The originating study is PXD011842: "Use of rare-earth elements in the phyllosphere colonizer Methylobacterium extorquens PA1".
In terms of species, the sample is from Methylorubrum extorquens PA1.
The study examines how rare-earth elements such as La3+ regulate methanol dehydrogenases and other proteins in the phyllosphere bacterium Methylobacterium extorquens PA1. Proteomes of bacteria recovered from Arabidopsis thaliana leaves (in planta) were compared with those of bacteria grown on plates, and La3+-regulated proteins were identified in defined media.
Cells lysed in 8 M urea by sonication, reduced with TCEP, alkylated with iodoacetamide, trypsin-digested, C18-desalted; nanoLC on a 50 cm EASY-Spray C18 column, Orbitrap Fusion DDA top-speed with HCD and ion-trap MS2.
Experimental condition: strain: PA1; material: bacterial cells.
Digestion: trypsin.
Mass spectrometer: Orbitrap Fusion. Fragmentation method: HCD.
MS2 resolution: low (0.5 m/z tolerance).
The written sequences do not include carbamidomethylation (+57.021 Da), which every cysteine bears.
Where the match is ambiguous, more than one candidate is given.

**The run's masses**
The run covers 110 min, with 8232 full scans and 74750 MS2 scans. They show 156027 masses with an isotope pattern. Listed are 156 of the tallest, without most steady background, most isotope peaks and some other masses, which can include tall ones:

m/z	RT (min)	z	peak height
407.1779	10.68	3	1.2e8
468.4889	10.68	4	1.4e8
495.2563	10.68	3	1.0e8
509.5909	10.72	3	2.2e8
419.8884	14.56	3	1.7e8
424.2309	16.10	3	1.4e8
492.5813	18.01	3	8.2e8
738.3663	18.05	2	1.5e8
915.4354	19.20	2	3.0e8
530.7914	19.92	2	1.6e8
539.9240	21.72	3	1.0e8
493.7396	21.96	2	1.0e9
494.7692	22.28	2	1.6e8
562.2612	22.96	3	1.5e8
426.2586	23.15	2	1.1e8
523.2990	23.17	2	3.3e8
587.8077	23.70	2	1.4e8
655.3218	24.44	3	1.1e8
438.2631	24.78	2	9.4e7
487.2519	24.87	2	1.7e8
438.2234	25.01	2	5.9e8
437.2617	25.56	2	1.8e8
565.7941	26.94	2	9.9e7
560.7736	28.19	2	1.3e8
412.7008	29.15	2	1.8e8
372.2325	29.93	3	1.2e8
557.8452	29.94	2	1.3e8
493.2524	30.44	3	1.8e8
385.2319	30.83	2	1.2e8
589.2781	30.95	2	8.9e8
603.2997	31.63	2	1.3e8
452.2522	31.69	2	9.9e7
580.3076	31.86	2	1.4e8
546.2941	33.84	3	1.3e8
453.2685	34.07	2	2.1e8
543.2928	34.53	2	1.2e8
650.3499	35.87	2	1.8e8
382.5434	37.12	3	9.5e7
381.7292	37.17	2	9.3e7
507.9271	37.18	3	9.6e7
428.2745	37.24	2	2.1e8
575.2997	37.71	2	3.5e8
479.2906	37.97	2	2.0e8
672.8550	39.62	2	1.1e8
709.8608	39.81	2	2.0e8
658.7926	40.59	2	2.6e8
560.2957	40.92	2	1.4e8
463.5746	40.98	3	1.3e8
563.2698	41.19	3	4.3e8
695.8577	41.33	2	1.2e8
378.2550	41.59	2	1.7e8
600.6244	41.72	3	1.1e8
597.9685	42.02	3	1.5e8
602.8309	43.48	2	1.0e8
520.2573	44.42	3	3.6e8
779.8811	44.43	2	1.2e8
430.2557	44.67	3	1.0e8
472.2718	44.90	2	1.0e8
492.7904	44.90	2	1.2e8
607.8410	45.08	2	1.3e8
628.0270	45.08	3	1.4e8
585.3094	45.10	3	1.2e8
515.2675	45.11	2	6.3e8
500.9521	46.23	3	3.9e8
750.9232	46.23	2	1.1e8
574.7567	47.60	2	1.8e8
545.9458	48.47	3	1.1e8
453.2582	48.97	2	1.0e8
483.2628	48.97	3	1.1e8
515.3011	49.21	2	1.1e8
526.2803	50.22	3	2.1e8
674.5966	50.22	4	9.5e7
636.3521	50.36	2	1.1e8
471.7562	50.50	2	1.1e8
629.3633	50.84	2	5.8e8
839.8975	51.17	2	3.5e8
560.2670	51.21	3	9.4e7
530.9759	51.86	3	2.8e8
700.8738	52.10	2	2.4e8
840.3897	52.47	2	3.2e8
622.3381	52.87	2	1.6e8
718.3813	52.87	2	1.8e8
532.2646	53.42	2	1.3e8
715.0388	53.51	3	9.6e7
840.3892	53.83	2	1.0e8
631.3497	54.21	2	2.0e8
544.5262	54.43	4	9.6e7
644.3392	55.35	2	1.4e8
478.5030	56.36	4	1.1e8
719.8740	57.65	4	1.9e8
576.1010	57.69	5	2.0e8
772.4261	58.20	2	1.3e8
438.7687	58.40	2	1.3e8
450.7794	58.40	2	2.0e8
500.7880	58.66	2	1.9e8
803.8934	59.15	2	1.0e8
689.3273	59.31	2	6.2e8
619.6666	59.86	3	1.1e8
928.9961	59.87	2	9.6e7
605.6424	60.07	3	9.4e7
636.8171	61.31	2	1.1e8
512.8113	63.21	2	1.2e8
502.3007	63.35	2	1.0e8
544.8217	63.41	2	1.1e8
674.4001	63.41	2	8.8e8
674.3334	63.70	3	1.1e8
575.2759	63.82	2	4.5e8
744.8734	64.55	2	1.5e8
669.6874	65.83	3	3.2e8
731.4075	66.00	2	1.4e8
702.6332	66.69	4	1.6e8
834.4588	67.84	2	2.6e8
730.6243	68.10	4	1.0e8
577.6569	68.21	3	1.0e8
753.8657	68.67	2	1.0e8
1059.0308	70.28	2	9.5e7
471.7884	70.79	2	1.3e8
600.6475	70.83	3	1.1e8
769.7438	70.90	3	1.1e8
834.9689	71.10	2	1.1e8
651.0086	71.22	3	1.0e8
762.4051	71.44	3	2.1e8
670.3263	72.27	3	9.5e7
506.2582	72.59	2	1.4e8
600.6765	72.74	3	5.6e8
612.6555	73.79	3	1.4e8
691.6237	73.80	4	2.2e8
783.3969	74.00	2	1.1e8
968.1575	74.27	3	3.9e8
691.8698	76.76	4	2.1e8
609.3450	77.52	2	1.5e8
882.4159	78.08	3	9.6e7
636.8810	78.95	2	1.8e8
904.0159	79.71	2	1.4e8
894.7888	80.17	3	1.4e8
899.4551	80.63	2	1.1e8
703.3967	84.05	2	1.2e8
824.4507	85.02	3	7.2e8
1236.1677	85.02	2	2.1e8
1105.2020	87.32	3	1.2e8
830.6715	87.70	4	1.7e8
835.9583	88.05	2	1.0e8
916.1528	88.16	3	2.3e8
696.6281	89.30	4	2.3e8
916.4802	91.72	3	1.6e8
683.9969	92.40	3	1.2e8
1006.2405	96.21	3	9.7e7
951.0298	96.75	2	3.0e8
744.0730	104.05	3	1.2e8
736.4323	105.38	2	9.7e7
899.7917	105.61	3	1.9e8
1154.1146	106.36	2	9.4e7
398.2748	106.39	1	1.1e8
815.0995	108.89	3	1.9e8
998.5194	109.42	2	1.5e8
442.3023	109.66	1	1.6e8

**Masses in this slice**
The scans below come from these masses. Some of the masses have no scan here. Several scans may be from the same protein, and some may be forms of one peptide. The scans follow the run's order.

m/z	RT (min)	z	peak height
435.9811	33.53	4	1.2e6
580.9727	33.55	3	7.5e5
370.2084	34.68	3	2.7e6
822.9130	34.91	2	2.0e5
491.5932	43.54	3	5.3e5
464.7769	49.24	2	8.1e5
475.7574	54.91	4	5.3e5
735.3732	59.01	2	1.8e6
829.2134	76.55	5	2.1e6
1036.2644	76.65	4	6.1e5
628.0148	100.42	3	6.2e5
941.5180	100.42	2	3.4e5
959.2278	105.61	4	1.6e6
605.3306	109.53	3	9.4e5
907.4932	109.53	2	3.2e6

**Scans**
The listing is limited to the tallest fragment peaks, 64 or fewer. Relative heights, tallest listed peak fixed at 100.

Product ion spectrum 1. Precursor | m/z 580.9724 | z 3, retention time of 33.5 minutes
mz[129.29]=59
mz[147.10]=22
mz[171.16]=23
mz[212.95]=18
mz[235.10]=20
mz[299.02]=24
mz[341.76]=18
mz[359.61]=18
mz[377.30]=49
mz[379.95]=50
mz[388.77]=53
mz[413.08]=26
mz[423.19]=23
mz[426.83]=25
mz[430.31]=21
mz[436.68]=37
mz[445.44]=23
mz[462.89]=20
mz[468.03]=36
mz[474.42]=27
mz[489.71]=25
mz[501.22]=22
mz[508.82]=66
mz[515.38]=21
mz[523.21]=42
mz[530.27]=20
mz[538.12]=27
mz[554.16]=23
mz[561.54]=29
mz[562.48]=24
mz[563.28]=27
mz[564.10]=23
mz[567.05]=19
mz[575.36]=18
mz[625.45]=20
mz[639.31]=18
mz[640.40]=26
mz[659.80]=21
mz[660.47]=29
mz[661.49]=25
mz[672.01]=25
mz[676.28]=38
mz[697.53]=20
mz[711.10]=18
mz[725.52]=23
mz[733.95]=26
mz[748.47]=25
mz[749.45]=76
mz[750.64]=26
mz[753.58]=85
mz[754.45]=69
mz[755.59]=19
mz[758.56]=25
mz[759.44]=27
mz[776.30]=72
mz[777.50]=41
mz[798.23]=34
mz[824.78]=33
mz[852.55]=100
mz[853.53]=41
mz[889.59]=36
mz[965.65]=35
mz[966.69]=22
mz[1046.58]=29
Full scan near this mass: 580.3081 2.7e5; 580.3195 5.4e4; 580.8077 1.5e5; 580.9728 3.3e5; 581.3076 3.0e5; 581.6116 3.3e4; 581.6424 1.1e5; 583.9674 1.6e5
Possible sequences:
  GTRAPAAAGVIHTDFEK (0.99)
Identified fragments:
mz[129.29]=59 y1-H2O
mz[147.10]=22 y1
mz[171.16]=23 ?
mz[212.95]=18 ?
mz[235.10]=20 ?
mz[299.02]=24 ?
mz[341.76]=18 ?
mz[359.61]=18 ?
mz[377.30]=49 b9²⁺
mz[379.95]=50 ?
mz[388.77]=53 y6²⁺
mz[413.08]=26 ?
mz[423.19]=23 y3
mz[426.83]=25 b10²⁺
mz[430.31]=21 ?
mz[436.68]=37 ?
mz[445.44]=23 y7²⁺
mz[462.89]=20 ?
mz[468.03]=36 ?
mz[474.42]=27 b11-H2O²⁺
mz[489.71]=25 ?
mz[501.22]=22 ?
mz[508.82]=66 ?
mz[515.38]=21 ?
mz[523.21]=42 y9²⁺
mz[530.27]=20 ?
mz[538.12]=27 ?
mz[554.16]=23 ?
mz[561.54]=29 ?
mz[562.48]=24 ?
mz[563.28]=27 ?
mz[564.10]=23 ?
mz[567.05]=19 ?
mz[575.36]=18 precursor-H2O³⁺
mz[625.45]=20 b7
mz[639.31]=18 y5
mz[640.40]=26 ?
mz[659.80]=21 b14²⁺
mz[660.47]=29 ?
mz[661.49]=25 ?
mz[672.01]=25 ?
mz[676.28]=38 ?
mz[697.53]=20 ?
mz[711.10]=18 ?
mz[725.52]=23 ?
mz[733.95]=26 ?
mz[748.47]=25 ?
mz[749.45]=76 ?
mz[750.64]=26 ?
mz[753.58]=85 b9
mz[754.45]=69 ?
mz[755.59]=19 ?
mz[758.56]=25 ?
mz[759.44]=27 y6-NH3
mz[776.30]=72 y6
mz[777.50]=41 ?
mz[798.23]=34 b16²⁺
mz[824.78]=33 ?
mz[852.55]=100 b10
mz[853.53]=41 b10 13C
mz[889.59]=36 y7
mz[965.65]=35 b11
mz[966.69]=22 b11 13C
mz[1046.58]=29 ?

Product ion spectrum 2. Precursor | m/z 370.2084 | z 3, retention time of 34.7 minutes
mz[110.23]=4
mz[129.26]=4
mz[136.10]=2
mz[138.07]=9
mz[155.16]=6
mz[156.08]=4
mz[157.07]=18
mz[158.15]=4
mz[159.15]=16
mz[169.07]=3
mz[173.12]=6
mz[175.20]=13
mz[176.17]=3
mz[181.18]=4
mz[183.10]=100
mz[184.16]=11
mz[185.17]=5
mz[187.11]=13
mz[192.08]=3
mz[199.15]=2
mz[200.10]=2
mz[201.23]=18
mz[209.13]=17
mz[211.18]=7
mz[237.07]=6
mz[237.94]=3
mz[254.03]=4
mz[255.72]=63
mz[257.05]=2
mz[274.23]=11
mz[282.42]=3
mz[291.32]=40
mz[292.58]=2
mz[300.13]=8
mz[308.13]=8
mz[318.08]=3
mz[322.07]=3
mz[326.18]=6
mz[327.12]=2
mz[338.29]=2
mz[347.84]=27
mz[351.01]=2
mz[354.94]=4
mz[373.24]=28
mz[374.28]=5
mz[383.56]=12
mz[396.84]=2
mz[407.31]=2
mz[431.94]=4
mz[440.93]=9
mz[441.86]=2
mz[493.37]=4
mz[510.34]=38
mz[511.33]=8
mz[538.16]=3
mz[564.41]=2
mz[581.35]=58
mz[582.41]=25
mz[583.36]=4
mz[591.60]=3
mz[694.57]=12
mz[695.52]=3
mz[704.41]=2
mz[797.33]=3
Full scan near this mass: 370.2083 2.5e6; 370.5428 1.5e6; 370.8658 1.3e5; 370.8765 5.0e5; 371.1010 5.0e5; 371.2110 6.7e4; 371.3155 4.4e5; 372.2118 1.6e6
Possible sequences:
  EVDAIAHVVR (0.99)
Identified fragments:
mz[110.23]=4 imm H
mz[129.26]=4 ?
mz[136.10]=2 ?
mz[138.07]=9 ?
mz[155.16]=6 ?
mz[156.08]=4 ?
mz[157.07]=18 y1-H2O
mz[158.15]=4 ?
mz[159.15]=16 ?
mz[169.07]=3 ?
mz[173.12]=6 ?
mz[175.20]=13 y1
mz[176.17]=3 ?
mz[181.18]=4 ?
mz[183.10]=100 ?
mz[184.16]=11 ?
mz[185.17]=5 ?
mz[187.11]=13 y3²⁺
mz[192.08]=3 ?
mz[199.15]=2 ?
mz[200.10]=2 ?
mz[201.23]=18 a2
mz[209.13]=17 ?
mz[211.18]=7 b2-H2O
mz[237.07]=6 ?
mz[237.94]=3 ?
mz[254.03]=4 ?
mz[255.72]=63 y4²⁺ or b5-H2O²⁺
mz[257.05]=2 ?
mz[274.23]=11 y2
mz[282.42]=3 ?
mz[291.32]=40 y5²⁺
mz[292.58]=2 ?
mz[300.13]=8 b6²⁺
mz[308.13]=8 ?
mz[318.08]=3 ?
mz[322.07]=3 ?
mz[326.18]=6 b3-H2O
mz[327.12]=2 ?
mz[338.29]=2 ?
mz[347.84]=27 y6²⁺
mz[351.01]=2 ?
mz[354.94]=4 ?
mz[373.24]=28 y3
mz[374.28]=5 y3 13C
mz[383.56]=12 y7²⁺
mz[396.84]=2 ?
mz[407.31]=2 ?
mz[431.94]=4 ?
mz[440.93]=9 y8²⁺
mz[441.86]=2 ?
mz[493.37]=4 ?
mz[510.34]=38 y4
mz[511.33]=8 y4 13C
mz[538.16]=3 ?
mz[564.41]=2 ?
mz[581.35]=58 y5
mz[582.41]=25 y5 13C
mz[583.36]=4 ?
mz[591.60]=3 ?
mz[694.57]=12 y6
mz[695.52]=3 y6 13C
mz[704.41]=2 ?
mz[797.33]=3 ?

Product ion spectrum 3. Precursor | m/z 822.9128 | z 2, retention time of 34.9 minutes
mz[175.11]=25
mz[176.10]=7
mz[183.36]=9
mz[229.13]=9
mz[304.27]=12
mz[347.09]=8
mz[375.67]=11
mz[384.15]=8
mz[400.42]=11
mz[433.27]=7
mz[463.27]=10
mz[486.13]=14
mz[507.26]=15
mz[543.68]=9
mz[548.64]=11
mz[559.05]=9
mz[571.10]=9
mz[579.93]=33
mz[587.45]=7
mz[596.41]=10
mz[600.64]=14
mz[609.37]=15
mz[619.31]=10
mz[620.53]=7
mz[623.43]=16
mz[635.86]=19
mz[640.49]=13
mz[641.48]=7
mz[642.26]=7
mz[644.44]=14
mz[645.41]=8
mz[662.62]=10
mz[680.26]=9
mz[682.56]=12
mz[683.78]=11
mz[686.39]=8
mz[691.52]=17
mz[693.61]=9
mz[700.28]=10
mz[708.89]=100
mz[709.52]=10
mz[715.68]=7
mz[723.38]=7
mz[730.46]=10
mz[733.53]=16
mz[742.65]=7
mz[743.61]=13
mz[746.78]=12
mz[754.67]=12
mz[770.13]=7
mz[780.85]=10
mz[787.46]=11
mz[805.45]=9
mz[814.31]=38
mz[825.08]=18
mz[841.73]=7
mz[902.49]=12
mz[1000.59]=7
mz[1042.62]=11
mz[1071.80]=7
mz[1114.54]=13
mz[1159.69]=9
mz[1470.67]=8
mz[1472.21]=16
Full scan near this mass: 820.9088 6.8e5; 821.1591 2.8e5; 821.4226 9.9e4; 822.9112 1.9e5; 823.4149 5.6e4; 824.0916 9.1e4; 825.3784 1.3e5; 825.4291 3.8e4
Possible sequences:
  LDEEGSRDVQVIER (0.99)
Identified fragments:
mz[175.11]=25 y1
mz[176.10]=7 ?
mz[183.36]=9 ?
mz[229.13]=9 b2
mz[304.27]=12 y2
mz[347.09]=8 ?
mz[375.67]=11 ?
mz[384.15]=8 ?
mz[400.42]=11 ?
mz[433.27]=7 ?
mz[463.27]=10 ?
mz[486.13]=14 ?
mz[507.26]=15 ?
mz[543.68]=9 ?
mz[548.64]=11 ?
mz[559.05]=9 ?
mz[571.10]=9 y10-H2O²⁺
mz[579.93]=33 y10²⁺
mz[587.45]=7 ?
mz[596.41]=10 ?
mz[600.64]=14 ?
mz[609.37]=15 ?
mz[619.31]=10 ?
mz[620.53]=7 ?
mz[623.43]=16 ?
mz[635.86]=19 ?
mz[640.49]=13 ?
mz[641.48]=7 ?
mz[642.26]=7 ?
mz[644.44]=14 y5
mz[645.41]=8 ?
mz[662.62]=10 ?
mz[680.26]=9 ?
mz[682.56]=12 ?
mz[683.78]=11 ?
mz[686.39]=8 ?
mz[691.52]=17 ?
mz[693.61]=9 ?
mz[700.28]=10 ?
mz[708.89]=100 y12²⁺
mz[709.52]=10 ?
mz[715.68]=7 ?
mz[723.38]=7 ?
mz[730.46]=10 ?
mz[733.53]=16 ?
mz[742.65]=7 ?
mz[743.61]=13 y6
mz[746.78]=12 ?
mz[754.67]=12 ?
mz[770.13]=7 ?
mz[780.85]=10 ?
mz[787.46]=11 b7
mz[805.45]=9 ?
mz[814.31]=38 precursor-H2O²⁺
mz[825.08]=18 ?
mz[841.73]=7 ?
mz[902.49]=12 b8
mz[1000.59]=7 ?
mz[1042.62]=11 ?
mz[1071.80]=7 ?
mz[1114.54]=13 ?
mz[1159.69]=9 ?
mz[1470.67]=8 b13
mz[1472.21]=16 ?

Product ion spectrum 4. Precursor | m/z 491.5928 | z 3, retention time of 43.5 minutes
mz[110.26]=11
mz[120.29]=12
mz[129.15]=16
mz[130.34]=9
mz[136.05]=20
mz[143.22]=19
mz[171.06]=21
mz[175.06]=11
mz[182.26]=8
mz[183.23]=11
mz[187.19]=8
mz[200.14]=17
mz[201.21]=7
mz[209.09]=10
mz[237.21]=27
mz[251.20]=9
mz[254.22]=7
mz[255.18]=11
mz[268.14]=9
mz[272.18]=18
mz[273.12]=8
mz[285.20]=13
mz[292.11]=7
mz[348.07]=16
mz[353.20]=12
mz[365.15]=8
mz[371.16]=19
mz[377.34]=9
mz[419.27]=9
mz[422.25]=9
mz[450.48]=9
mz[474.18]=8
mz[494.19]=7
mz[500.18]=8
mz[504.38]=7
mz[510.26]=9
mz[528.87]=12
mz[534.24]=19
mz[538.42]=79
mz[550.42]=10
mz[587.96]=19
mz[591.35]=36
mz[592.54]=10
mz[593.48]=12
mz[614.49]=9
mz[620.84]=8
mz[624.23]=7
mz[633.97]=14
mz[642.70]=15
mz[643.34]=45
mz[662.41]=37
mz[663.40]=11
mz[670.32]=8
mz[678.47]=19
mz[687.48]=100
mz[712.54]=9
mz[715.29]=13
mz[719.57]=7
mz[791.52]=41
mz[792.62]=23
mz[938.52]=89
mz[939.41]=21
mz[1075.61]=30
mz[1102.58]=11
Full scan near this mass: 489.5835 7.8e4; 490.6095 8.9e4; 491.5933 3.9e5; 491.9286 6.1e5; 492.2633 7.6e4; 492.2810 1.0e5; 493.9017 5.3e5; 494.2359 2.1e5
Possible sequences:
  VAQVHFEAGYVPR (0.99)
Identified fragments:
mz[110.26]=11 imm H
mz[120.29]=12 imm F
mz[129.15]=16 ?
mz[130.34]=9 ?
mz[136.05]=20 imm Y
mz[143.22]=19 a2
mz[171.06]=21 b2
mz[175.06]=11 y1
mz[182.26]=8 ?
mz[183.23]=11 ?
mz[187.19]=8 ?
mz[200.14]=17 ?
mz[201.21]=7 ?
mz[209.09]=10 ?
mz[237.21]=27 ?
mz[251.20]=9 ?
mz[254.22]=7 y2-H2O
mz[255.18]=11 y2-NH3
mz[268.14]=9 b5²⁺ or y4²⁺
mz[272.18]=18 y2
mz[273.12]=8 ?
mz[285.20]=13 ?
mz[292.11]=7 ?
mz[348.07]=16 ?
mz[353.20]=12 ?
mz[365.15]=8 ?
mz[371.16]=19 y3
mz[377.34]=9 ?
mz[419.27]=9 ?
mz[422.25]=9 ?
mz[450.48]=9 ?
mz[474.18]=8 ?
mz[494.19]=7 ?
mz[500.18]=8 ?
mz[504.38]=7 ?
mz[510.26]=9 ?
mz[528.87]=12 ?
mz[534.24]=19 y4
mz[538.42]=79 y9²⁺
mz[550.42]=10 ?
mz[587.96]=19 y10²⁺
mz[591.35]=36 y5
mz[592.54]=10 y5 13C
mz[593.48]=12 ?
mz[614.49]=9 ?
mz[620.84]=8 ?
mz[624.23]=7 ?
mz[633.97]=14 ?
mz[642.70]=15 ?
mz[643.34]=45 ?
mz[662.41]=37 y6
mz[663.40]=11 y6 13C
mz[670.32]=8 ?
mz[678.47]=19 y12-H2O²⁺
mz[687.48]=100 y12²⁺
mz[712.54]=9 ?
mz[715.29]=13 ?
mz[719.57]=7 ?
mz[791.52]=41 y7
mz[792.62]=23 y7 13C
mz[938.52]=89 y8
mz[939.41]=21 ?
mz[1075.61]=30 y9
mz[1102.58]=11 b10

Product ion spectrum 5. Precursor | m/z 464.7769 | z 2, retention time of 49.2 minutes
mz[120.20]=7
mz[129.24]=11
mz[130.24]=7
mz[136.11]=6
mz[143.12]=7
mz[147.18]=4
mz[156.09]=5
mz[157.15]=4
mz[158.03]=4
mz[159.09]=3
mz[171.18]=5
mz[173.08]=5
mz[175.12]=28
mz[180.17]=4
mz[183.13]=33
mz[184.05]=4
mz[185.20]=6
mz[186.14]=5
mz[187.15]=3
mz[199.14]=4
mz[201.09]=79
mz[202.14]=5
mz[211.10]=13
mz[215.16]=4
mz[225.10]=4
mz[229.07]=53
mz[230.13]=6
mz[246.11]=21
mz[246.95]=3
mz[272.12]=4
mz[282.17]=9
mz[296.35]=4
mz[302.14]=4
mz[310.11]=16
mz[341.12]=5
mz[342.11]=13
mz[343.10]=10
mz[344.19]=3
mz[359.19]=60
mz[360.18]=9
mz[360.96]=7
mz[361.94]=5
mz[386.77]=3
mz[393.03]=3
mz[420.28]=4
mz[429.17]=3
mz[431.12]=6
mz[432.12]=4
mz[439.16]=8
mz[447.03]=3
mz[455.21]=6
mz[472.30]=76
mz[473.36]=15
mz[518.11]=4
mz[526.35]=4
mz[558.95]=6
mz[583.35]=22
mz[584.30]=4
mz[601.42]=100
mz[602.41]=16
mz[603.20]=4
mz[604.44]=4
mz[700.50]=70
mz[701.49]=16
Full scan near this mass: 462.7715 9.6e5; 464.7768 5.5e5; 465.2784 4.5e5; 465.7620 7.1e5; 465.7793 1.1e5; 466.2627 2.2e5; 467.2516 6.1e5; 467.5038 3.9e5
Possible sequences:
  EVVEILAR (0.99)
Identified fragments:
mz[120.20]=7 ?
mz[129.24]=11 ?
mz[130.24]=7 ?
mz[136.11]=6 ?
mz[143.12]=7 ?
mz[147.18]=4 ?
mz[156.09]=5 ?
mz[157.15]=4 ?
mz[158.03]=4 ?
mz[159.09]=3 ?
mz[171.18]=5 ?
mz[173.08]=5 ?
mz[175.12]=28 y1
mz[180.17]=4 ?
mz[183.13]=33 ?
mz[184.05]=4 ?
mz[185.20]=6 ?
mz[186.14]=5 ?
mz[187.15]=3 ?
mz[199.14]=4 ?
mz[201.09]=79 a2
mz[202.14]=5 ?
mz[211.10]=13 b2-H2O
mz[215.16]=4 ?
mz[225.10]=4 ?
mz[229.07]=53 b2
mz[230.13]=6 ?
mz[246.11]=21 y2
mz[246.95]=3 ?
mz[272.12]=4 ?
mz[282.17]=9 ?
mz[296.35]=4 ?
mz[302.14]=4 ?
mz[310.11]=16 b3-H2O
mz[341.12]=5 ?
mz[342.11]=13 ?
mz[343.10]=10 ?
mz[344.19]=3 ?
mz[359.19]=60 y3
mz[360.18]=9 y3 13C
mz[360.96]=7 ?
mz[361.94]=5 ?
mz[386.77]=3 ?
mz[393.03]=3 ?
mz[420.28]=4 ?
mz[429.17]=3 ?
mz[431.12]=6 ?
mz[432.12]=4 ?
mz[439.16]=8 b4-H2O
mz[447.03]=3 ?
mz[455.21]=6 ?
mz[472.30]=76 y4
mz[473.36]=15 y4 13C
mz[518.11]=4 ?
mz[526.35]=4 ?
mz[558.95]=6 ?
mz[583.35]=22 y5-H2O
mz[584.30]=4 ?
mz[601.42]=100 y5
mz[602.41]=16 y5 13C
mz[603.20]=4 ?
mz[604.44]=4 ?
mz[700.50]=70 y6
mz[701.49]=16 y6 13C

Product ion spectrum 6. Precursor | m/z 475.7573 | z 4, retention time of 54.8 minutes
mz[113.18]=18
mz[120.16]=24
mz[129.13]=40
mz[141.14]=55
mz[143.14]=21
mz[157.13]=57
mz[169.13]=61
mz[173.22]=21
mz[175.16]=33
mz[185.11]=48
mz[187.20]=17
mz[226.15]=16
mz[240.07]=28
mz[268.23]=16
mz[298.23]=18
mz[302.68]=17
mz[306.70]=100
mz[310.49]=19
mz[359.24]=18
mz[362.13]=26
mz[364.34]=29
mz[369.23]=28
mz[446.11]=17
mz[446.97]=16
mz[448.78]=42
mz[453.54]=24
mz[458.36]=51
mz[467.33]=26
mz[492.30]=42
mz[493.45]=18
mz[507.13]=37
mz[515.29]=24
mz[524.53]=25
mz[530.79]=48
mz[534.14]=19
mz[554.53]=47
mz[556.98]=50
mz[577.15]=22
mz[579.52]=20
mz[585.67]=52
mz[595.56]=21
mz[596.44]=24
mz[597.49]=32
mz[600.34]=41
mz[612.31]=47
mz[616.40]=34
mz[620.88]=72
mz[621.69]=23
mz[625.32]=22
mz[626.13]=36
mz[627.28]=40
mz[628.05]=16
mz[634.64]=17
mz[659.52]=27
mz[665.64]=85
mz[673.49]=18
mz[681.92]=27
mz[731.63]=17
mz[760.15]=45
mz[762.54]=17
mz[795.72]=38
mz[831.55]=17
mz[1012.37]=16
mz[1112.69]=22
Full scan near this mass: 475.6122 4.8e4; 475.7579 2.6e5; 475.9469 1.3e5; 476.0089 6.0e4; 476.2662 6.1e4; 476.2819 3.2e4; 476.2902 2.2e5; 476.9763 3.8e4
Possible sequences:
  APAAAGVIHTDFEKGFIR (0.99)
Identified fragments:
mz[113.18]=18 ?
mz[120.16]=24 imm F
mz[129.13]=40 ?
mz[141.14]=55 a2
mz[143.14]=21 ?
mz[157.13]=57 y1-H2O
mz[169.13]=61 b2
mz[173.22]=21 ?
mz[175.16]=33 y1
mz[185.11]=48 ?
mz[187.20]=17 ?
mz[226.15]=16 ?
mz[240.07]=28 b3
mz[268.23]=16 ?
mz[298.23]=18 ?
mz[302.68]=17 ?
mz[306.70]=100 ?
mz[310.49]=19 ?
mz[359.24]=18 ?
mz[362.13]=26 ?
mz[364.34]=29 b5-H2O
mz[369.23]=28 ?
mz[446.11]=17 ?
mz[446.97]=16 ?
mz[448.78]=42 y7²⁺
mz[453.54]=24 ?
mz[458.36]=51 ?
mz[467.33]=26 ?
mz[492.30]=42 y4
mz[493.45]=18 y4 13C
mz[507.13]=37 y13³⁺
mz[515.29]=24 ?
mz[524.53]=25 ?
mz[530.79]=48 y14³⁺
mz[534.14]=19 ?
mz[554.53]=47 y15³⁺
mz[556.98]=50 y9²⁺
mz[577.15]=22 ?
mz[579.52]=20 ?
mz[585.67]=52 ?
mz[595.56]=21 ?
mz[596.44]=24 ?
mz[597.49]=32 ?
mz[600.34]=41 ?
mz[612.31]=47 ?
mz[616.40]=34 ?
mz[620.88]=72 ?
mz[621.69]=23 ?
mz[625.32]=22 y10²⁺
mz[626.13]=36 ?
mz[627.28]=40 ?
mz[628.05]=16 ?
mz[634.64]=17 ?
mz[659.52]=27 ?
mz[665.64]=85 ?
mz[673.49]=18 ?
mz[681.92]=27 y11²⁺
mz[731.63]=17 y12²⁺
mz[760.15]=45 y13²⁺
mz[762.54]=17 ?
mz[795.72]=38 y14²⁺
mz[831.55]=17 ?
mz[1012.37]=16 ?
mz[1112.69]=22 y9

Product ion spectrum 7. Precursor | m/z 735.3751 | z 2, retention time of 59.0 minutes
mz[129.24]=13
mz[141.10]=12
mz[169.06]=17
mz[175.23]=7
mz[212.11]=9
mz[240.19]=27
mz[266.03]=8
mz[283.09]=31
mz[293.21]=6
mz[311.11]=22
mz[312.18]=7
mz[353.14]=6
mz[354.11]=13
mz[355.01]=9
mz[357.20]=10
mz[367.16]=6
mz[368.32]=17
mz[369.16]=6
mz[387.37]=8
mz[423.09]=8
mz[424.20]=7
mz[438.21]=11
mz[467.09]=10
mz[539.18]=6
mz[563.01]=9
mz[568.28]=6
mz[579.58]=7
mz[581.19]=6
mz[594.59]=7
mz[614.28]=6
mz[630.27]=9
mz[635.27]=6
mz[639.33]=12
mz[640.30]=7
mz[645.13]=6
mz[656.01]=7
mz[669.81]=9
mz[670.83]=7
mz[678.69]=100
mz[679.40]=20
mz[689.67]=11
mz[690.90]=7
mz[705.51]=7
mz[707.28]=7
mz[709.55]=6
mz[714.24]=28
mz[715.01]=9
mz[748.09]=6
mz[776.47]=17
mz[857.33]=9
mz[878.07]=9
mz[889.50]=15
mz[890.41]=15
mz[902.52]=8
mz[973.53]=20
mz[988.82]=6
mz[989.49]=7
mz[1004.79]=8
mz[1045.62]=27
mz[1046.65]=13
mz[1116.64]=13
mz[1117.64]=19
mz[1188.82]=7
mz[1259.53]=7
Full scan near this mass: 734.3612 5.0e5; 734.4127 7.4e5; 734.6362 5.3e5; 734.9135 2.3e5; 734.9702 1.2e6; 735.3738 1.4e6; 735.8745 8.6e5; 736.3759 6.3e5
Relative to scan 1, the neutral mass is about 271.16 Da lighter. Shared peaks include scan 1's y5, y6 and y7. Moved by the same mass: scan 1's b7 to 354.11 (b4 here).
Possible sequences:
  [+43.0058]-APAAAGVIHTDFEK (0.85)
  another sequence or form (0.15)
Identified fragments:
mz[129.24]=13 y1-H2O
mz[141.10]=12 ?
mz[169.06]=17 ?
mz[175.23]=7 ?
mz[212.11]=9 b2
mz[240.19]=27 ?
mz[266.03]=8 ?
mz[283.09]=31 b3
mz[293.21]=6 ?
mz[311.11]=22 ?
mz[312.18]=7 ?
mz[353.14]=6 ?
mz[354.11]=13 b4
mz[355.01]=9 ?
mz[357.20]=10 ?
mz[367.16]=6 ?
mz[368.32]=17 ?
mz[369.16]=6 ?
mz[387.37]=8 ?
mz[423.09]=8 ?
mz[424.20]=7 ?
mz[438.21]=11 ?
mz[467.09]=10 ?
mz[539.18]=6 ?
mz[563.01]=9 ?
mz[568.28]=6 ?
mz[579.58]=7 ?
mz[581.19]=6 ?
mz[594.59]=7 y11²⁺
mz[614.28]=6 ?
mz[630.27]=9 ?
mz[635.27]=6 ?
mz[639.33]=12 y5
mz[640.30]=7 y5 13C
mz[645.13]=6 ?
mz[656.01]=7 ?
mz[669.81]=9 ?
mz[670.83]=7 ?
mz[678.69]=100 y13²⁺
mz[679.40]=20 ?
mz[689.67]=11 ?
mz[690.90]=7 ?
mz[705.51]=7 ?
mz[707.28]=7 ?
mz[709.55]=6 ?
mz[714.24]=28 ?
mz[715.01]=9 ?
mz[748.09]=6 ?
mz[776.47]=17 y6
mz[857.33]=9 ?
mz[878.07]=9 ?
mz[889.50]=15 y7
mz[890.41]=15 ?
mz[902.52]=8 ?
mz[973.53]=20 ?
mz[988.82]=6 ?
mz[989.49]=7 ?
mz[1004.79]=8 ?
mz[1045.62]=27 y9
mz[1046.65]=13 y9 13C
mz[1116.64]=13 y10
mz[1117.64]=19 ?
mz[1188.82]=7 ?
mz[1259.53]=7 ?

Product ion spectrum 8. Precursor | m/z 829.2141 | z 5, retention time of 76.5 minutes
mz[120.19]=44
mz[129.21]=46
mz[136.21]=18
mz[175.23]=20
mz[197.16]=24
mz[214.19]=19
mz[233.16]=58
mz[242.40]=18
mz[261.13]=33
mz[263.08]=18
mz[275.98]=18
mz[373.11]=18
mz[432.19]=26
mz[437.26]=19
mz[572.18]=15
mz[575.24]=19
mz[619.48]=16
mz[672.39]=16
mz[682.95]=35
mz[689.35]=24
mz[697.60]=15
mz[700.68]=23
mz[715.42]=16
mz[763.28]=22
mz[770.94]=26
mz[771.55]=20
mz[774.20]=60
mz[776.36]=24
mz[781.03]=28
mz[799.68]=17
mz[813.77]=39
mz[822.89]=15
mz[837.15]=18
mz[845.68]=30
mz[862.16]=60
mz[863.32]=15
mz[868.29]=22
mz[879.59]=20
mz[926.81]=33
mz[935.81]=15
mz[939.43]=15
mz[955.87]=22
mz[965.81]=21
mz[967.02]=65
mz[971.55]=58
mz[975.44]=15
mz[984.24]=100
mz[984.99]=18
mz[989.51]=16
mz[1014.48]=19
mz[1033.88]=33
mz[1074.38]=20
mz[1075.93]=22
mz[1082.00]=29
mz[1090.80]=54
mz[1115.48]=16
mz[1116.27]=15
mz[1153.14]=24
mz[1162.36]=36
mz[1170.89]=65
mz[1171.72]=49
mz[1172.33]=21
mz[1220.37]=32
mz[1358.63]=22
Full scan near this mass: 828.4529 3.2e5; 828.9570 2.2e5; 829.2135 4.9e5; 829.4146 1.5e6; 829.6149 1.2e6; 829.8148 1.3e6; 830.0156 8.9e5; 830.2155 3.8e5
Possible sequences:
  LFQQLGLMTAKPVLYVCNVDEGDADKGNDKSQAVFDR (0.90)
Identified fragments:
mz[120.19]=44 imm F
mz[129.21]=46 ?
mz[136.21]=18 imm Y
mz[175.23]=20 y1
mz[197.16]=24 ?
mz[214.19]=19 ?
mz[233.16]=58 a2
mz[242.40]=18 ?
mz[261.13]=33 b2
mz[263.08]=18 ?
mz[275.98]=18 ?
mz[373.11]=18 ?
mz[432.19]=26 ?
mz[437.26]=19 y3
mz[572.18]=15 ?
mz[575.24]=19 ?
mz[619.48]=16 ?
mz[672.39]=16 ?
mz[682.95]=35 y12²⁺
mz[689.35]=24 ?
mz[697.60]=15 ?
mz[700.68]=23 ?
mz[715.42]=16 ?
mz[763.28]=22 ?
mz[770.94]=26 b14²⁺
mz[771.55]=20 ?
mz[774.20]=60 ?
mz[776.36]=24 ?
mz[781.03]=28 y21³⁺
mz[799.68]=17 ?
mz[813.77]=39 y22³⁺
mz[822.89]=15 ?
mz[837.15]=18 ?
mz[845.68]=30 ?
mz[862.16]=60 y16²⁺ or y23-H2O³⁺
mz[863.32]=15 ?
mz[868.29]=22 y23³⁺
mz[879.59]=20 ?
mz[926.81]=33 ?
mz[935.81]=15 ?
mz[939.43]=15 ?
mz[955.87]=22 ?
mz[965.81]=21 ?
mz[967.02]=65 ?
mz[971.55]=58 y26³⁺
mz[975.44]=15 ?
mz[984.24]=100 y18²⁺
mz[984.99]=18 ?
mz[989.51]=16 ?
mz[1014.48]=19 b9-H2O
mz[1033.88]=33 y19²⁺
mz[1074.38]=20 ?
mz[1075.93]=22 ?
mz[1082.00]=29 ?
mz[1090.80]=54 y20²⁺
mz[1115.48]=16 ?
mz[1116.27]=15 ?
mz[1153.14]=24 ?
mz[1162.36]=36 ?
mz[1170.89]=65 y21²⁺
mz[1171.72]=49 ?
mz[1172.33]=21 ?
mz[1220.37]=32 y22²⁺
mz[1358.63]=22 ?

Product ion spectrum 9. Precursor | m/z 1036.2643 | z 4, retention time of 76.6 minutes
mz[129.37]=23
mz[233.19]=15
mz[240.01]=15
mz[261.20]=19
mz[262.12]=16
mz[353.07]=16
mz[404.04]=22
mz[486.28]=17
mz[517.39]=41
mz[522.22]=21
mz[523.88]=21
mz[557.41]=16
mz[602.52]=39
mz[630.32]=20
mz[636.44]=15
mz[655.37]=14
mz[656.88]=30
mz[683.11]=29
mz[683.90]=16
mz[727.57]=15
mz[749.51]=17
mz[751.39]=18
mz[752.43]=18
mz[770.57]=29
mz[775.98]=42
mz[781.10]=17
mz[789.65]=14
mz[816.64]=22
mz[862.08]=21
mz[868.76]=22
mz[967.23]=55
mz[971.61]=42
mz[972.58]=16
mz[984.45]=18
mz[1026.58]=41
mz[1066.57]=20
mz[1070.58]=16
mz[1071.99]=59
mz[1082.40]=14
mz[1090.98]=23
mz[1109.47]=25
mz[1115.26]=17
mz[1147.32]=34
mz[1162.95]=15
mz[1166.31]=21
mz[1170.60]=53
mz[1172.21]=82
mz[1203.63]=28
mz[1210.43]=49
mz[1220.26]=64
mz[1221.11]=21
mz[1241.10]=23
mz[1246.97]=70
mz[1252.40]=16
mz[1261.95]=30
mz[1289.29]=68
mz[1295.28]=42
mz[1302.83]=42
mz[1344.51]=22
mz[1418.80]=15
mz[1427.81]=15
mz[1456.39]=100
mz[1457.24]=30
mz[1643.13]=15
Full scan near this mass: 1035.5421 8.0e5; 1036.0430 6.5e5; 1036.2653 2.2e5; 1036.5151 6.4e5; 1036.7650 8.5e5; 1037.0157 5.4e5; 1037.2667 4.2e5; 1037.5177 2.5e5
Same neutral mass as scan 8, in a different charge state and at about the same time. Shared peaks include that scan's b2, y12²⁺, y20²⁺, y21²⁺, y22²⁺ and y26³⁺.
Possible sequences:
  LFQQLGLMTAKPVLYVCNVDEGDADKGNDKSQAVFDR (0.90)
Identified fragments:
mz[129.37]=23 ?
mz[233.19]=15 a2
mz[240.01]=15 ?
mz[261.20]=19 b2
mz[262.12]=16 ?
mz[353.07]=16 ?
mz[404.04]=22 ?
mz[486.28]=17 ?
mz[517.39]=41 b4
mz[522.22]=21 ?
mz[523.88]=21 ?
mz[557.41]=16 ?
mz[602.52]=39 ?
mz[630.32]=20 b5
mz[636.44]=15 ?
mz[655.37]=14 ?
mz[656.88]=30 ?
mz[683.11]=29 y12²⁺
mz[683.90]=16 ?
mz[727.57]=15 y20³⁺
mz[749.51]=17 ?
mz[751.39]=18 ?
mz[752.43]=18 ?
mz[770.57]=29 ?
mz[775.98]=42 y14²⁺
mz[781.10]=17 ?
mz[789.65]=14 ?
mz[816.64]=22 ?
mz[862.08]=21 ?
mz[868.76]=22 ?
mz[967.23]=55 ?
mz[971.61]=42 y26³⁺
mz[972.58]=16 ?
mz[984.45]=18 ?
mz[1026.58]=41 b28³⁺
mz[1066.57]=20 ?
mz[1070.58]=16 ?
mz[1071.99]=59 ?
mz[1082.40]=14 ?
mz[1090.98]=23 y20²⁺
mz[1109.47]=25 ?
mz[1115.26]=17 y30³⁺
mz[1147.32]=34 ?
mz[1162.95]=15 ?
mz[1166.31]=21 ?
mz[1170.60]=53 y21²⁺
mz[1172.21]=82 ?
mz[1203.63]=28 ?
mz[1210.43]=49 b21²⁺
mz[1220.26]=64 y22²⁺
mz[1221.11]=21 ?
mz[1241.10]=23 ?
mz[1246.97]=70 ?
mz[1252.40]=16 ?
mz[1261.95]=30 ?
mz[1289.29]=68 ?
mz[1295.28]=42 ?
mz[1302.83]=42 ?
mz[1344.51]=22 ?
mz[1418.80]=15 ?
mz[1427.81]=15 b13
mz[1456.39]=100 y26²⁺
mz[1457.24]=30 ?
mz[1643.13]=15 ?

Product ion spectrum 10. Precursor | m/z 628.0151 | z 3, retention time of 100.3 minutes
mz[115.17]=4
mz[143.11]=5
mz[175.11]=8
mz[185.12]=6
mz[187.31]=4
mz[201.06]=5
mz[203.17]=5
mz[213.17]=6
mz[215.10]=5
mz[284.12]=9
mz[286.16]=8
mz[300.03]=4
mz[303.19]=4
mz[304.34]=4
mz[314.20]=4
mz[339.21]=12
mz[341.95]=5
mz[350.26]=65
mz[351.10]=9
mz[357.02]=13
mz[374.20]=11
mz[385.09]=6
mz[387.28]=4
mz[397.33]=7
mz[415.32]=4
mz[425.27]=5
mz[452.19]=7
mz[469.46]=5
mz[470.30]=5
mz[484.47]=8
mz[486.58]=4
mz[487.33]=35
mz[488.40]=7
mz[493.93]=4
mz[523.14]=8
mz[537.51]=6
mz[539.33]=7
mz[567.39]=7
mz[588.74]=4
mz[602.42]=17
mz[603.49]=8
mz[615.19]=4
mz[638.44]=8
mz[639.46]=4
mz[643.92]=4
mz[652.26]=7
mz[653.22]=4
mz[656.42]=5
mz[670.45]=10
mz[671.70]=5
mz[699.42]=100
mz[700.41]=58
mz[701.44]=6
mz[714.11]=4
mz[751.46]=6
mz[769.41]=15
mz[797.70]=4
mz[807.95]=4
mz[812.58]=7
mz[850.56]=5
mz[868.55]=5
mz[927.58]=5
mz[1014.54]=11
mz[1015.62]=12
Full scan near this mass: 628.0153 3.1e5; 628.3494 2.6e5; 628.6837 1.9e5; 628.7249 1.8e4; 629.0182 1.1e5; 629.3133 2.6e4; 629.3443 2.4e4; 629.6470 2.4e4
Possible sequences:
  AALTLAEVVSDIPDIAQR (0.99)
Identified fragments:
mz[115.17]=4 a2
mz[143.11]=5 b2
mz[175.11]=8 y1
mz[185.12]=6 ?
mz[187.31]=4 ?
mz[201.06]=5 ?
mz[203.17]=5 ?
mz[213.17]=6 ?
mz[215.10]=5 ?
mz[284.12]=9 ?
mz[286.16]=8 y2-NH3
mz[300.03]=4 ?
mz[303.19]=4 y2
mz[304.34]=4 ?
mz[314.20]=4 ?
mz[339.21]=12 b4-H2O
mz[341.95]=5 ?
mz[350.26]=65 y6²⁺
mz[351.10]=9 ?
mz[357.02]=13 ?
mz[374.20]=11 y3
mz[385.09]=6 ?
mz[387.28]=4 ?
mz[397.33]=7 ?
mz[415.32]=4 ?
mz[425.27]=5 ?
mz[452.19]=7 ?
mz[469.46]=5 ?
mz[470.30]=5 ?
mz[484.47]=8 ?
mz[486.58]=4 ?
mz[487.33]=35 y4
mz[488.40]=7 y4 13C
mz[493.93]=4 ?
mz[523.14]=8 ?
mz[537.51]=6 ?
mz[539.33]=7 ?
mz[567.39]=7 ?
mz[588.74]=4 ?
mz[602.42]=17 y5
mz[603.49]=8 y5 13C
mz[615.19]=4 ?
mz[638.44]=8 ?
mz[639.46]=4 ?
mz[643.92]=4 ?
mz[652.26]=7 ?
mz[653.22]=4 ?
mz[656.42]=5 ?
mz[670.45]=10 b7
mz[671.70]=5 ?
mz[699.42]=100 y6
mz[700.41]=58 y6 13C
mz[701.44]=6 ?
mz[714.11]=4 ?
mz[751.46]=6 b8-H2O
mz[769.41]=15 b8
mz[797.70]=4 ?
mz[807.95]=4 ?
mz[812.58]=7 y7
mz[850.56]=5 b9-H2O
mz[868.55]=5 b9
mz[927.58]=5 y8
mz[1014.54]=11 y9
mz[1015.62]=12 ?

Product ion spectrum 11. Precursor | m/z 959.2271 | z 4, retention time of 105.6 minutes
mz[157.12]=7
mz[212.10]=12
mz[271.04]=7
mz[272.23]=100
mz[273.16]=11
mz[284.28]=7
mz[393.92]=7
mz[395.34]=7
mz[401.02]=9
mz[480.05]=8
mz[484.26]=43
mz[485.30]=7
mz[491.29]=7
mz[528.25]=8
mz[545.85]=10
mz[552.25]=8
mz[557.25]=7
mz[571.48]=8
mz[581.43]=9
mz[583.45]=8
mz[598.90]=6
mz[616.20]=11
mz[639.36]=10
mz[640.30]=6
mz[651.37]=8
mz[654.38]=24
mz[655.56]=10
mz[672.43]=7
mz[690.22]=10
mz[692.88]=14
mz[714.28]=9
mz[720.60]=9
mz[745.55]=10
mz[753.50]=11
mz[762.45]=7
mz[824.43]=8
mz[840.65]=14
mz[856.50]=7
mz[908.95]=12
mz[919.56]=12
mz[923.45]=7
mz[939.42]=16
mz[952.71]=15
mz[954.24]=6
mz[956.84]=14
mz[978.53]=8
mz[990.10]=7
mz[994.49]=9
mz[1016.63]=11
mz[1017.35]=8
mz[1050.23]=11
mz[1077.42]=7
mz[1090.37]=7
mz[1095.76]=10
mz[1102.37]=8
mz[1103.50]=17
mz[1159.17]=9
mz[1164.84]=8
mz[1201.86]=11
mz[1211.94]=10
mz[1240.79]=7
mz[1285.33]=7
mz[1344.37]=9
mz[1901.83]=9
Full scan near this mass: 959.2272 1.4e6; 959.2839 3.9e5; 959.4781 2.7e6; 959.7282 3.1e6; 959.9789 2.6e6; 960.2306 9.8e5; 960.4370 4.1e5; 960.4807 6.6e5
Possible sequences:
  STLFNALTQTAAAQAANYPFCTIEPNVGEVAVPDPR (0.60)
  another sequence or form (0.40)
Identified fragments:
mz[157.12]=7 y1-H2O
mz[212.10]=12 ?
mz[271.04]=7 ?
mz[272.23]=100 y2
mz[273.16]=11 ?
mz[284.28]=7 b3-H2O
mz[393.92]=7 ?
mz[395.34]=7 ?
mz[401.02]=9 ?
mz[480.05]=8 ?
mz[484.26]=43 y4
mz[485.30]=7 y4 13C
mz[491.29]=7 ?
mz[528.25]=8 ?
mz[545.85]=10 ?
mz[552.25]=8 ?
mz[557.25]=7 ?
mz[571.48]=8 ?
mz[581.43]=9 ?
mz[583.45]=8 y5
mz[598.90]=6 ?
mz[616.20]=11 ?
mz[639.36]=10 ?
mz[640.30]=6 ?
mz[651.37]=8 ?
mz[654.38]=24 y6
mz[655.56]=10 y6 13C
mz[672.43]=7 ?
mz[690.22]=10 ?
mz[692.88]=14 ?
mz[714.28]=9 ?
mz[720.60]=9 ?
mz[745.55]=10 b15²⁺
mz[753.50]=11 y7
mz[762.45]=7 ?
mz[824.43]=8 ?
mz[840.65]=14 ?
mz[856.50]=7 ?
mz[908.95]=12 ?
mz[919.56]=12 b18²⁺
mz[923.45]=7 ?
mz[939.42]=16 y9
mz[952.71]=15 ?
mz[954.24]=6 ?
mz[956.84]=14 ?
mz[978.53]=8 ?
mz[990.10]=7 y18-H2O²⁺
mz[994.49]=9 ?
mz[1016.63]=11 ?
mz[1017.35]=8 ?
mz[1050.23]=11 ?
mz[1077.42]=7 ?
mz[1090.37]=7 ?
mz[1095.76]=10 ?
mz[1102.37]=8 ?
mz[1103.50]=17 ?
mz[1159.17]=9 ?
mz[1164.84]=8 ?
mz[1201.86]=11 ?
mz[1211.94]=10 ?
mz[1240.79]=7 ?
mz[1285.33]=7 ?
mz[1344.37]=9 ?
mz[1901.83]=9 ?

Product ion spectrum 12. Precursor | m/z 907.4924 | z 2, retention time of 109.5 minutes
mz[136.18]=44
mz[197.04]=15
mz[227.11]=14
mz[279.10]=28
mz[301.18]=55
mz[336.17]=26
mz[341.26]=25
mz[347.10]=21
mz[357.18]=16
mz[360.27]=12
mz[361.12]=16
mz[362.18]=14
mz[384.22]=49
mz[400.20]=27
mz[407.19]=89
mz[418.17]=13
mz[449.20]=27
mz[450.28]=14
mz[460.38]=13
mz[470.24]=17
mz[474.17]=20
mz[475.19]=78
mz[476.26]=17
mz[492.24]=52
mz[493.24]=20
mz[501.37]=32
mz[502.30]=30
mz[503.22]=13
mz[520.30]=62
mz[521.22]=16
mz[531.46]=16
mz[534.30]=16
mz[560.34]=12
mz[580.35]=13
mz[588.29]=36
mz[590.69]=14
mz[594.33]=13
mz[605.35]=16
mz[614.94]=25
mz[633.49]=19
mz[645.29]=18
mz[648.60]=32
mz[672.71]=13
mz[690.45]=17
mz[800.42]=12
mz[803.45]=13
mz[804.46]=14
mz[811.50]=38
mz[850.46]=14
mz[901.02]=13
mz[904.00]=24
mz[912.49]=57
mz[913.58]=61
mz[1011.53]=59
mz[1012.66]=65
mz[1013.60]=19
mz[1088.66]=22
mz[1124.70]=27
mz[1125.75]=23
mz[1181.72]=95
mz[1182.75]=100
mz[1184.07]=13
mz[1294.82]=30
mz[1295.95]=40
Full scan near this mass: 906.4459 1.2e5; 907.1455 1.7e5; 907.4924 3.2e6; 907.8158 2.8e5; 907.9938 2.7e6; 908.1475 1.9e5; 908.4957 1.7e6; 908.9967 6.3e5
Possible sequences:
  AGYDLLGLVTYFTVGPK (0.99)
Identified fragments:
mz[136.18]=44 imm Y
mz[197.04]=15 ?
mz[227.11]=14 y2-NH3
mz[279.10]=28 ?
mz[301.18]=55 y3
mz[336.17]=26 ?
mz[341.26]=25 ?
mz[347.10]=21 ?
mz[357.18]=16 ?
mz[360.27]=12 ?
mz[361.12]=16 ?
mz[362.18]=14 ?
mz[384.22]=49 ?
mz[400.20]=27 y4
mz[407.19]=89 b4
mz[418.17]=13 ?
mz[449.20]=27 ?
mz[450.28]=14 ?
mz[460.38]=13 ?
mz[470.24]=17 ?
mz[474.17]=20 ?
mz[475.19]=78 ?
mz[476.26]=17 ?
mz[492.24]=52 ?
mz[493.24]=20 ?
mz[501.37]=32 y5
mz[502.30]=30 ?
mz[503.22]=13 ?
mz[520.30]=62 b5
mz[521.22]=16 b5 13C
mz[531.46]=16 ?
mz[534.30]=16 ?
mz[560.34]=12 ?
mz[580.35]=13 ?
mz[588.29]=36 ?
mz[590.69]=14 ?
mz[594.33]=13 ?
mz[605.35]=16 a6
mz[614.94]=25 ?
mz[633.49]=19 b6
mz[645.29]=18 ?
mz[648.60]=32 ?
mz[672.71]=13 ?
mz[690.45]=17 b7
mz[800.42]=12 ?
mz[803.45]=13 b8
mz[804.46]=14 ?
mz[811.50]=38 y7
mz[850.46]=14 ?
mz[901.02]=13 ?
mz[904.00]=24 ?
mz[912.49]=57 y8
mz[913.58]=61 ?
mz[1011.53]=59 y9
mz[1012.66]=65 ?
mz[1013.60]=19 ?
mz[1088.66]=22 ?
mz[1124.70]=27 y10
mz[1125.75]=23 y10 13C
mz[1181.72]=95 y11
mz[1182.75]=100 ?
mz[1184.07]=13 ?
mz[1294.82]=30 y12
mz[1295.95]=40 ?

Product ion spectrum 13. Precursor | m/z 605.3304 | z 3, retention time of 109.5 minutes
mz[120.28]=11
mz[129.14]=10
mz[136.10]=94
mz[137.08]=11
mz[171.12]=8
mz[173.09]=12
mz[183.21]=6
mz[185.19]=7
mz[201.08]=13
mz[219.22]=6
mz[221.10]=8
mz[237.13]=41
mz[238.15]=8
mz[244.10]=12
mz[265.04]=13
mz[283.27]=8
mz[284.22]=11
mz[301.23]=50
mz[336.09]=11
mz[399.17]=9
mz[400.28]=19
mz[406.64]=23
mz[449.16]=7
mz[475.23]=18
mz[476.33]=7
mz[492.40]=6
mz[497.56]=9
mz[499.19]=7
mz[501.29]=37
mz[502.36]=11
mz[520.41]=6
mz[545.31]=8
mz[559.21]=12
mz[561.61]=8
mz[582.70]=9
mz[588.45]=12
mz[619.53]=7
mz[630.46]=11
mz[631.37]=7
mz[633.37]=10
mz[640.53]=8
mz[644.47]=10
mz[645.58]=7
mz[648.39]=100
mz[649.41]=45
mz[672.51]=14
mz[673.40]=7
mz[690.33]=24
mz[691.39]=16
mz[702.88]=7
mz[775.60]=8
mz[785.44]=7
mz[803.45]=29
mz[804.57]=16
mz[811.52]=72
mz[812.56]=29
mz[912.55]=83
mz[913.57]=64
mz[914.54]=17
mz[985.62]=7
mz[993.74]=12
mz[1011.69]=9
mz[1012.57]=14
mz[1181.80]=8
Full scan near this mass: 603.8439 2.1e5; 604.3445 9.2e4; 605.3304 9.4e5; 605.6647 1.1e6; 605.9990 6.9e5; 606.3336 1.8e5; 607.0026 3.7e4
The same neutral mass as scan 12, at another charge and at about the same time. Shared peaks include scan 12's b8, y3, y4, y5, y7, y8, y9 and y11.
Possible sequences:
  AGYDLLGLVTYFTVGPK (0.99)
Identified fragments:
mz[120.28]=11 ?
mz[129.14]=10 b2 or y1-H2O
mz[136.10]=94 imm Y
mz[137.08]=11 ?
mz[171.12]=8 ?
mz[173.09]=12 ?
mz[183.21]=6 ?
mz[185.19]=7 ?
mz[201.08]=13 ?
mz[219.22]=6 ?
mz[221.10]=8 ?
mz[237.13]=41 ?
mz[238.15]=8 ?
mz[244.10]=12 y2
mz[265.04]=13 ?
mz[283.27]=8 y3-H2O
mz[284.22]=11 y3-NH3
mz[301.23]=50 y3
mz[336.09]=11 ?
mz[399.17]=9 ?
mz[400.28]=19 y4
mz[406.64]=23 ?
mz[449.16]=7 ?
mz[475.23]=18 ?
mz[476.33]=7 ?
mz[492.40]=6 ?
mz[497.56]=9 ?
mz[499.19]=7 ?
mz[501.29]=37 y5
mz[502.36]=11 ?
mz[520.41]=6 b5
mz[545.31]=8 ?
mz[559.21]=12 ?
mz[561.61]=8 ?
mz[582.70]=9 ?
mz[588.45]=12 ?
mz[619.53]=7 ?
mz[630.46]=11 y6-H2O
mz[631.37]=7 ?
mz[633.37]=10 b6
mz[640.53]=8 ?
mz[644.47]=10 ?
mz[645.58]=7 ?
mz[648.39]=100 y6
mz[649.41]=45 y6 13C
mz[672.51]=14 ?
mz[673.40]=7 ?
mz[690.33]=24 b7
mz[691.39]=16 ?
mz[702.88]=7 ?
mz[775.60]=8 ?
mz[785.44]=7 b8-H2O
mz[803.45]=29 b8
mz[804.57]=16 b8 13C
mz[811.52]=72 y7
mz[812.56]=29 y7 13C
mz[912.55]=83 y8
mz[913.57]=64 ?
mz[914.54]=17 ?
mz[985.62]=7 b10-H2O
mz[993.74]=12 ?
mz[1011.69]=9 y9
mz[1012.57]=14 ?
mz[1181.80]=8 y11

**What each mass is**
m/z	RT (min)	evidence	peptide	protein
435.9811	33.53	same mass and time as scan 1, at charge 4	GTRAPAAAGVIHTDFEK	ychF
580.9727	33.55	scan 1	GTRAPAAAGVIHTDFEK	ychF
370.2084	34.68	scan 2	EVDAIAHVVR	ychF
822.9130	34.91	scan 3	LDEEGSRDVQVIER	ubiB
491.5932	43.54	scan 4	VAQVHFEAGYVPR	ubiB
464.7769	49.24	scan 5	EVVEILAR	ubiB
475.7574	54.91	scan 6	APAAAGVIHTDFEKGFIR	ychF
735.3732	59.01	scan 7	[+43.0058]-APAAAGVIHTDFEK	ychF
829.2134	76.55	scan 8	LFQQLGLMTAKPVLYVCNVDEGDADKGNDKSQAVFDR	ychF
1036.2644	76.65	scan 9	LFQQLGLMTAKPVLYVCNVDEGDADKGNDKSQAVFDR	ychF
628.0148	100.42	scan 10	AALTLAEVVSDIPDIAQR	ubiB
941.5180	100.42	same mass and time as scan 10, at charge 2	AALTLAEVVSDIPDIAQR	ubiB
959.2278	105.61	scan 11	STLFNALTQTAAAQAANYPFCTIEPNVGEVAVPDPR (uncertain)	ychF, if the peptide is right
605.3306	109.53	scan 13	AGYDLLGLVTYFTVGPK	ychF
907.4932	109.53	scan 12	AGYDLLGLVTYFTVGPK	ychF

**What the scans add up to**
- Scans 1, 2, 6, 7, 8, 9, 12 and 13: 6 peptides of Ribosome-binding ATPase YchF (ychF, A0AAX3W8B4, Methylorubrum extorquens). These scans cover residues 97-106, 191-227, 274-290 and 300-320 of its 365 residues. Scan 11 may belong here too.
- Scans 3, 4, 5 and 10: 4 peptides of Ubiquinone biosynthesis protein, putative 2-polyprenylphenol 6-hydroxylase (ubiB, A0A2N9ALX5, Methylorubrum extorquens). These scans cover residues 196-203, 341-353, 454-471 and 479-492 of its 521 residues.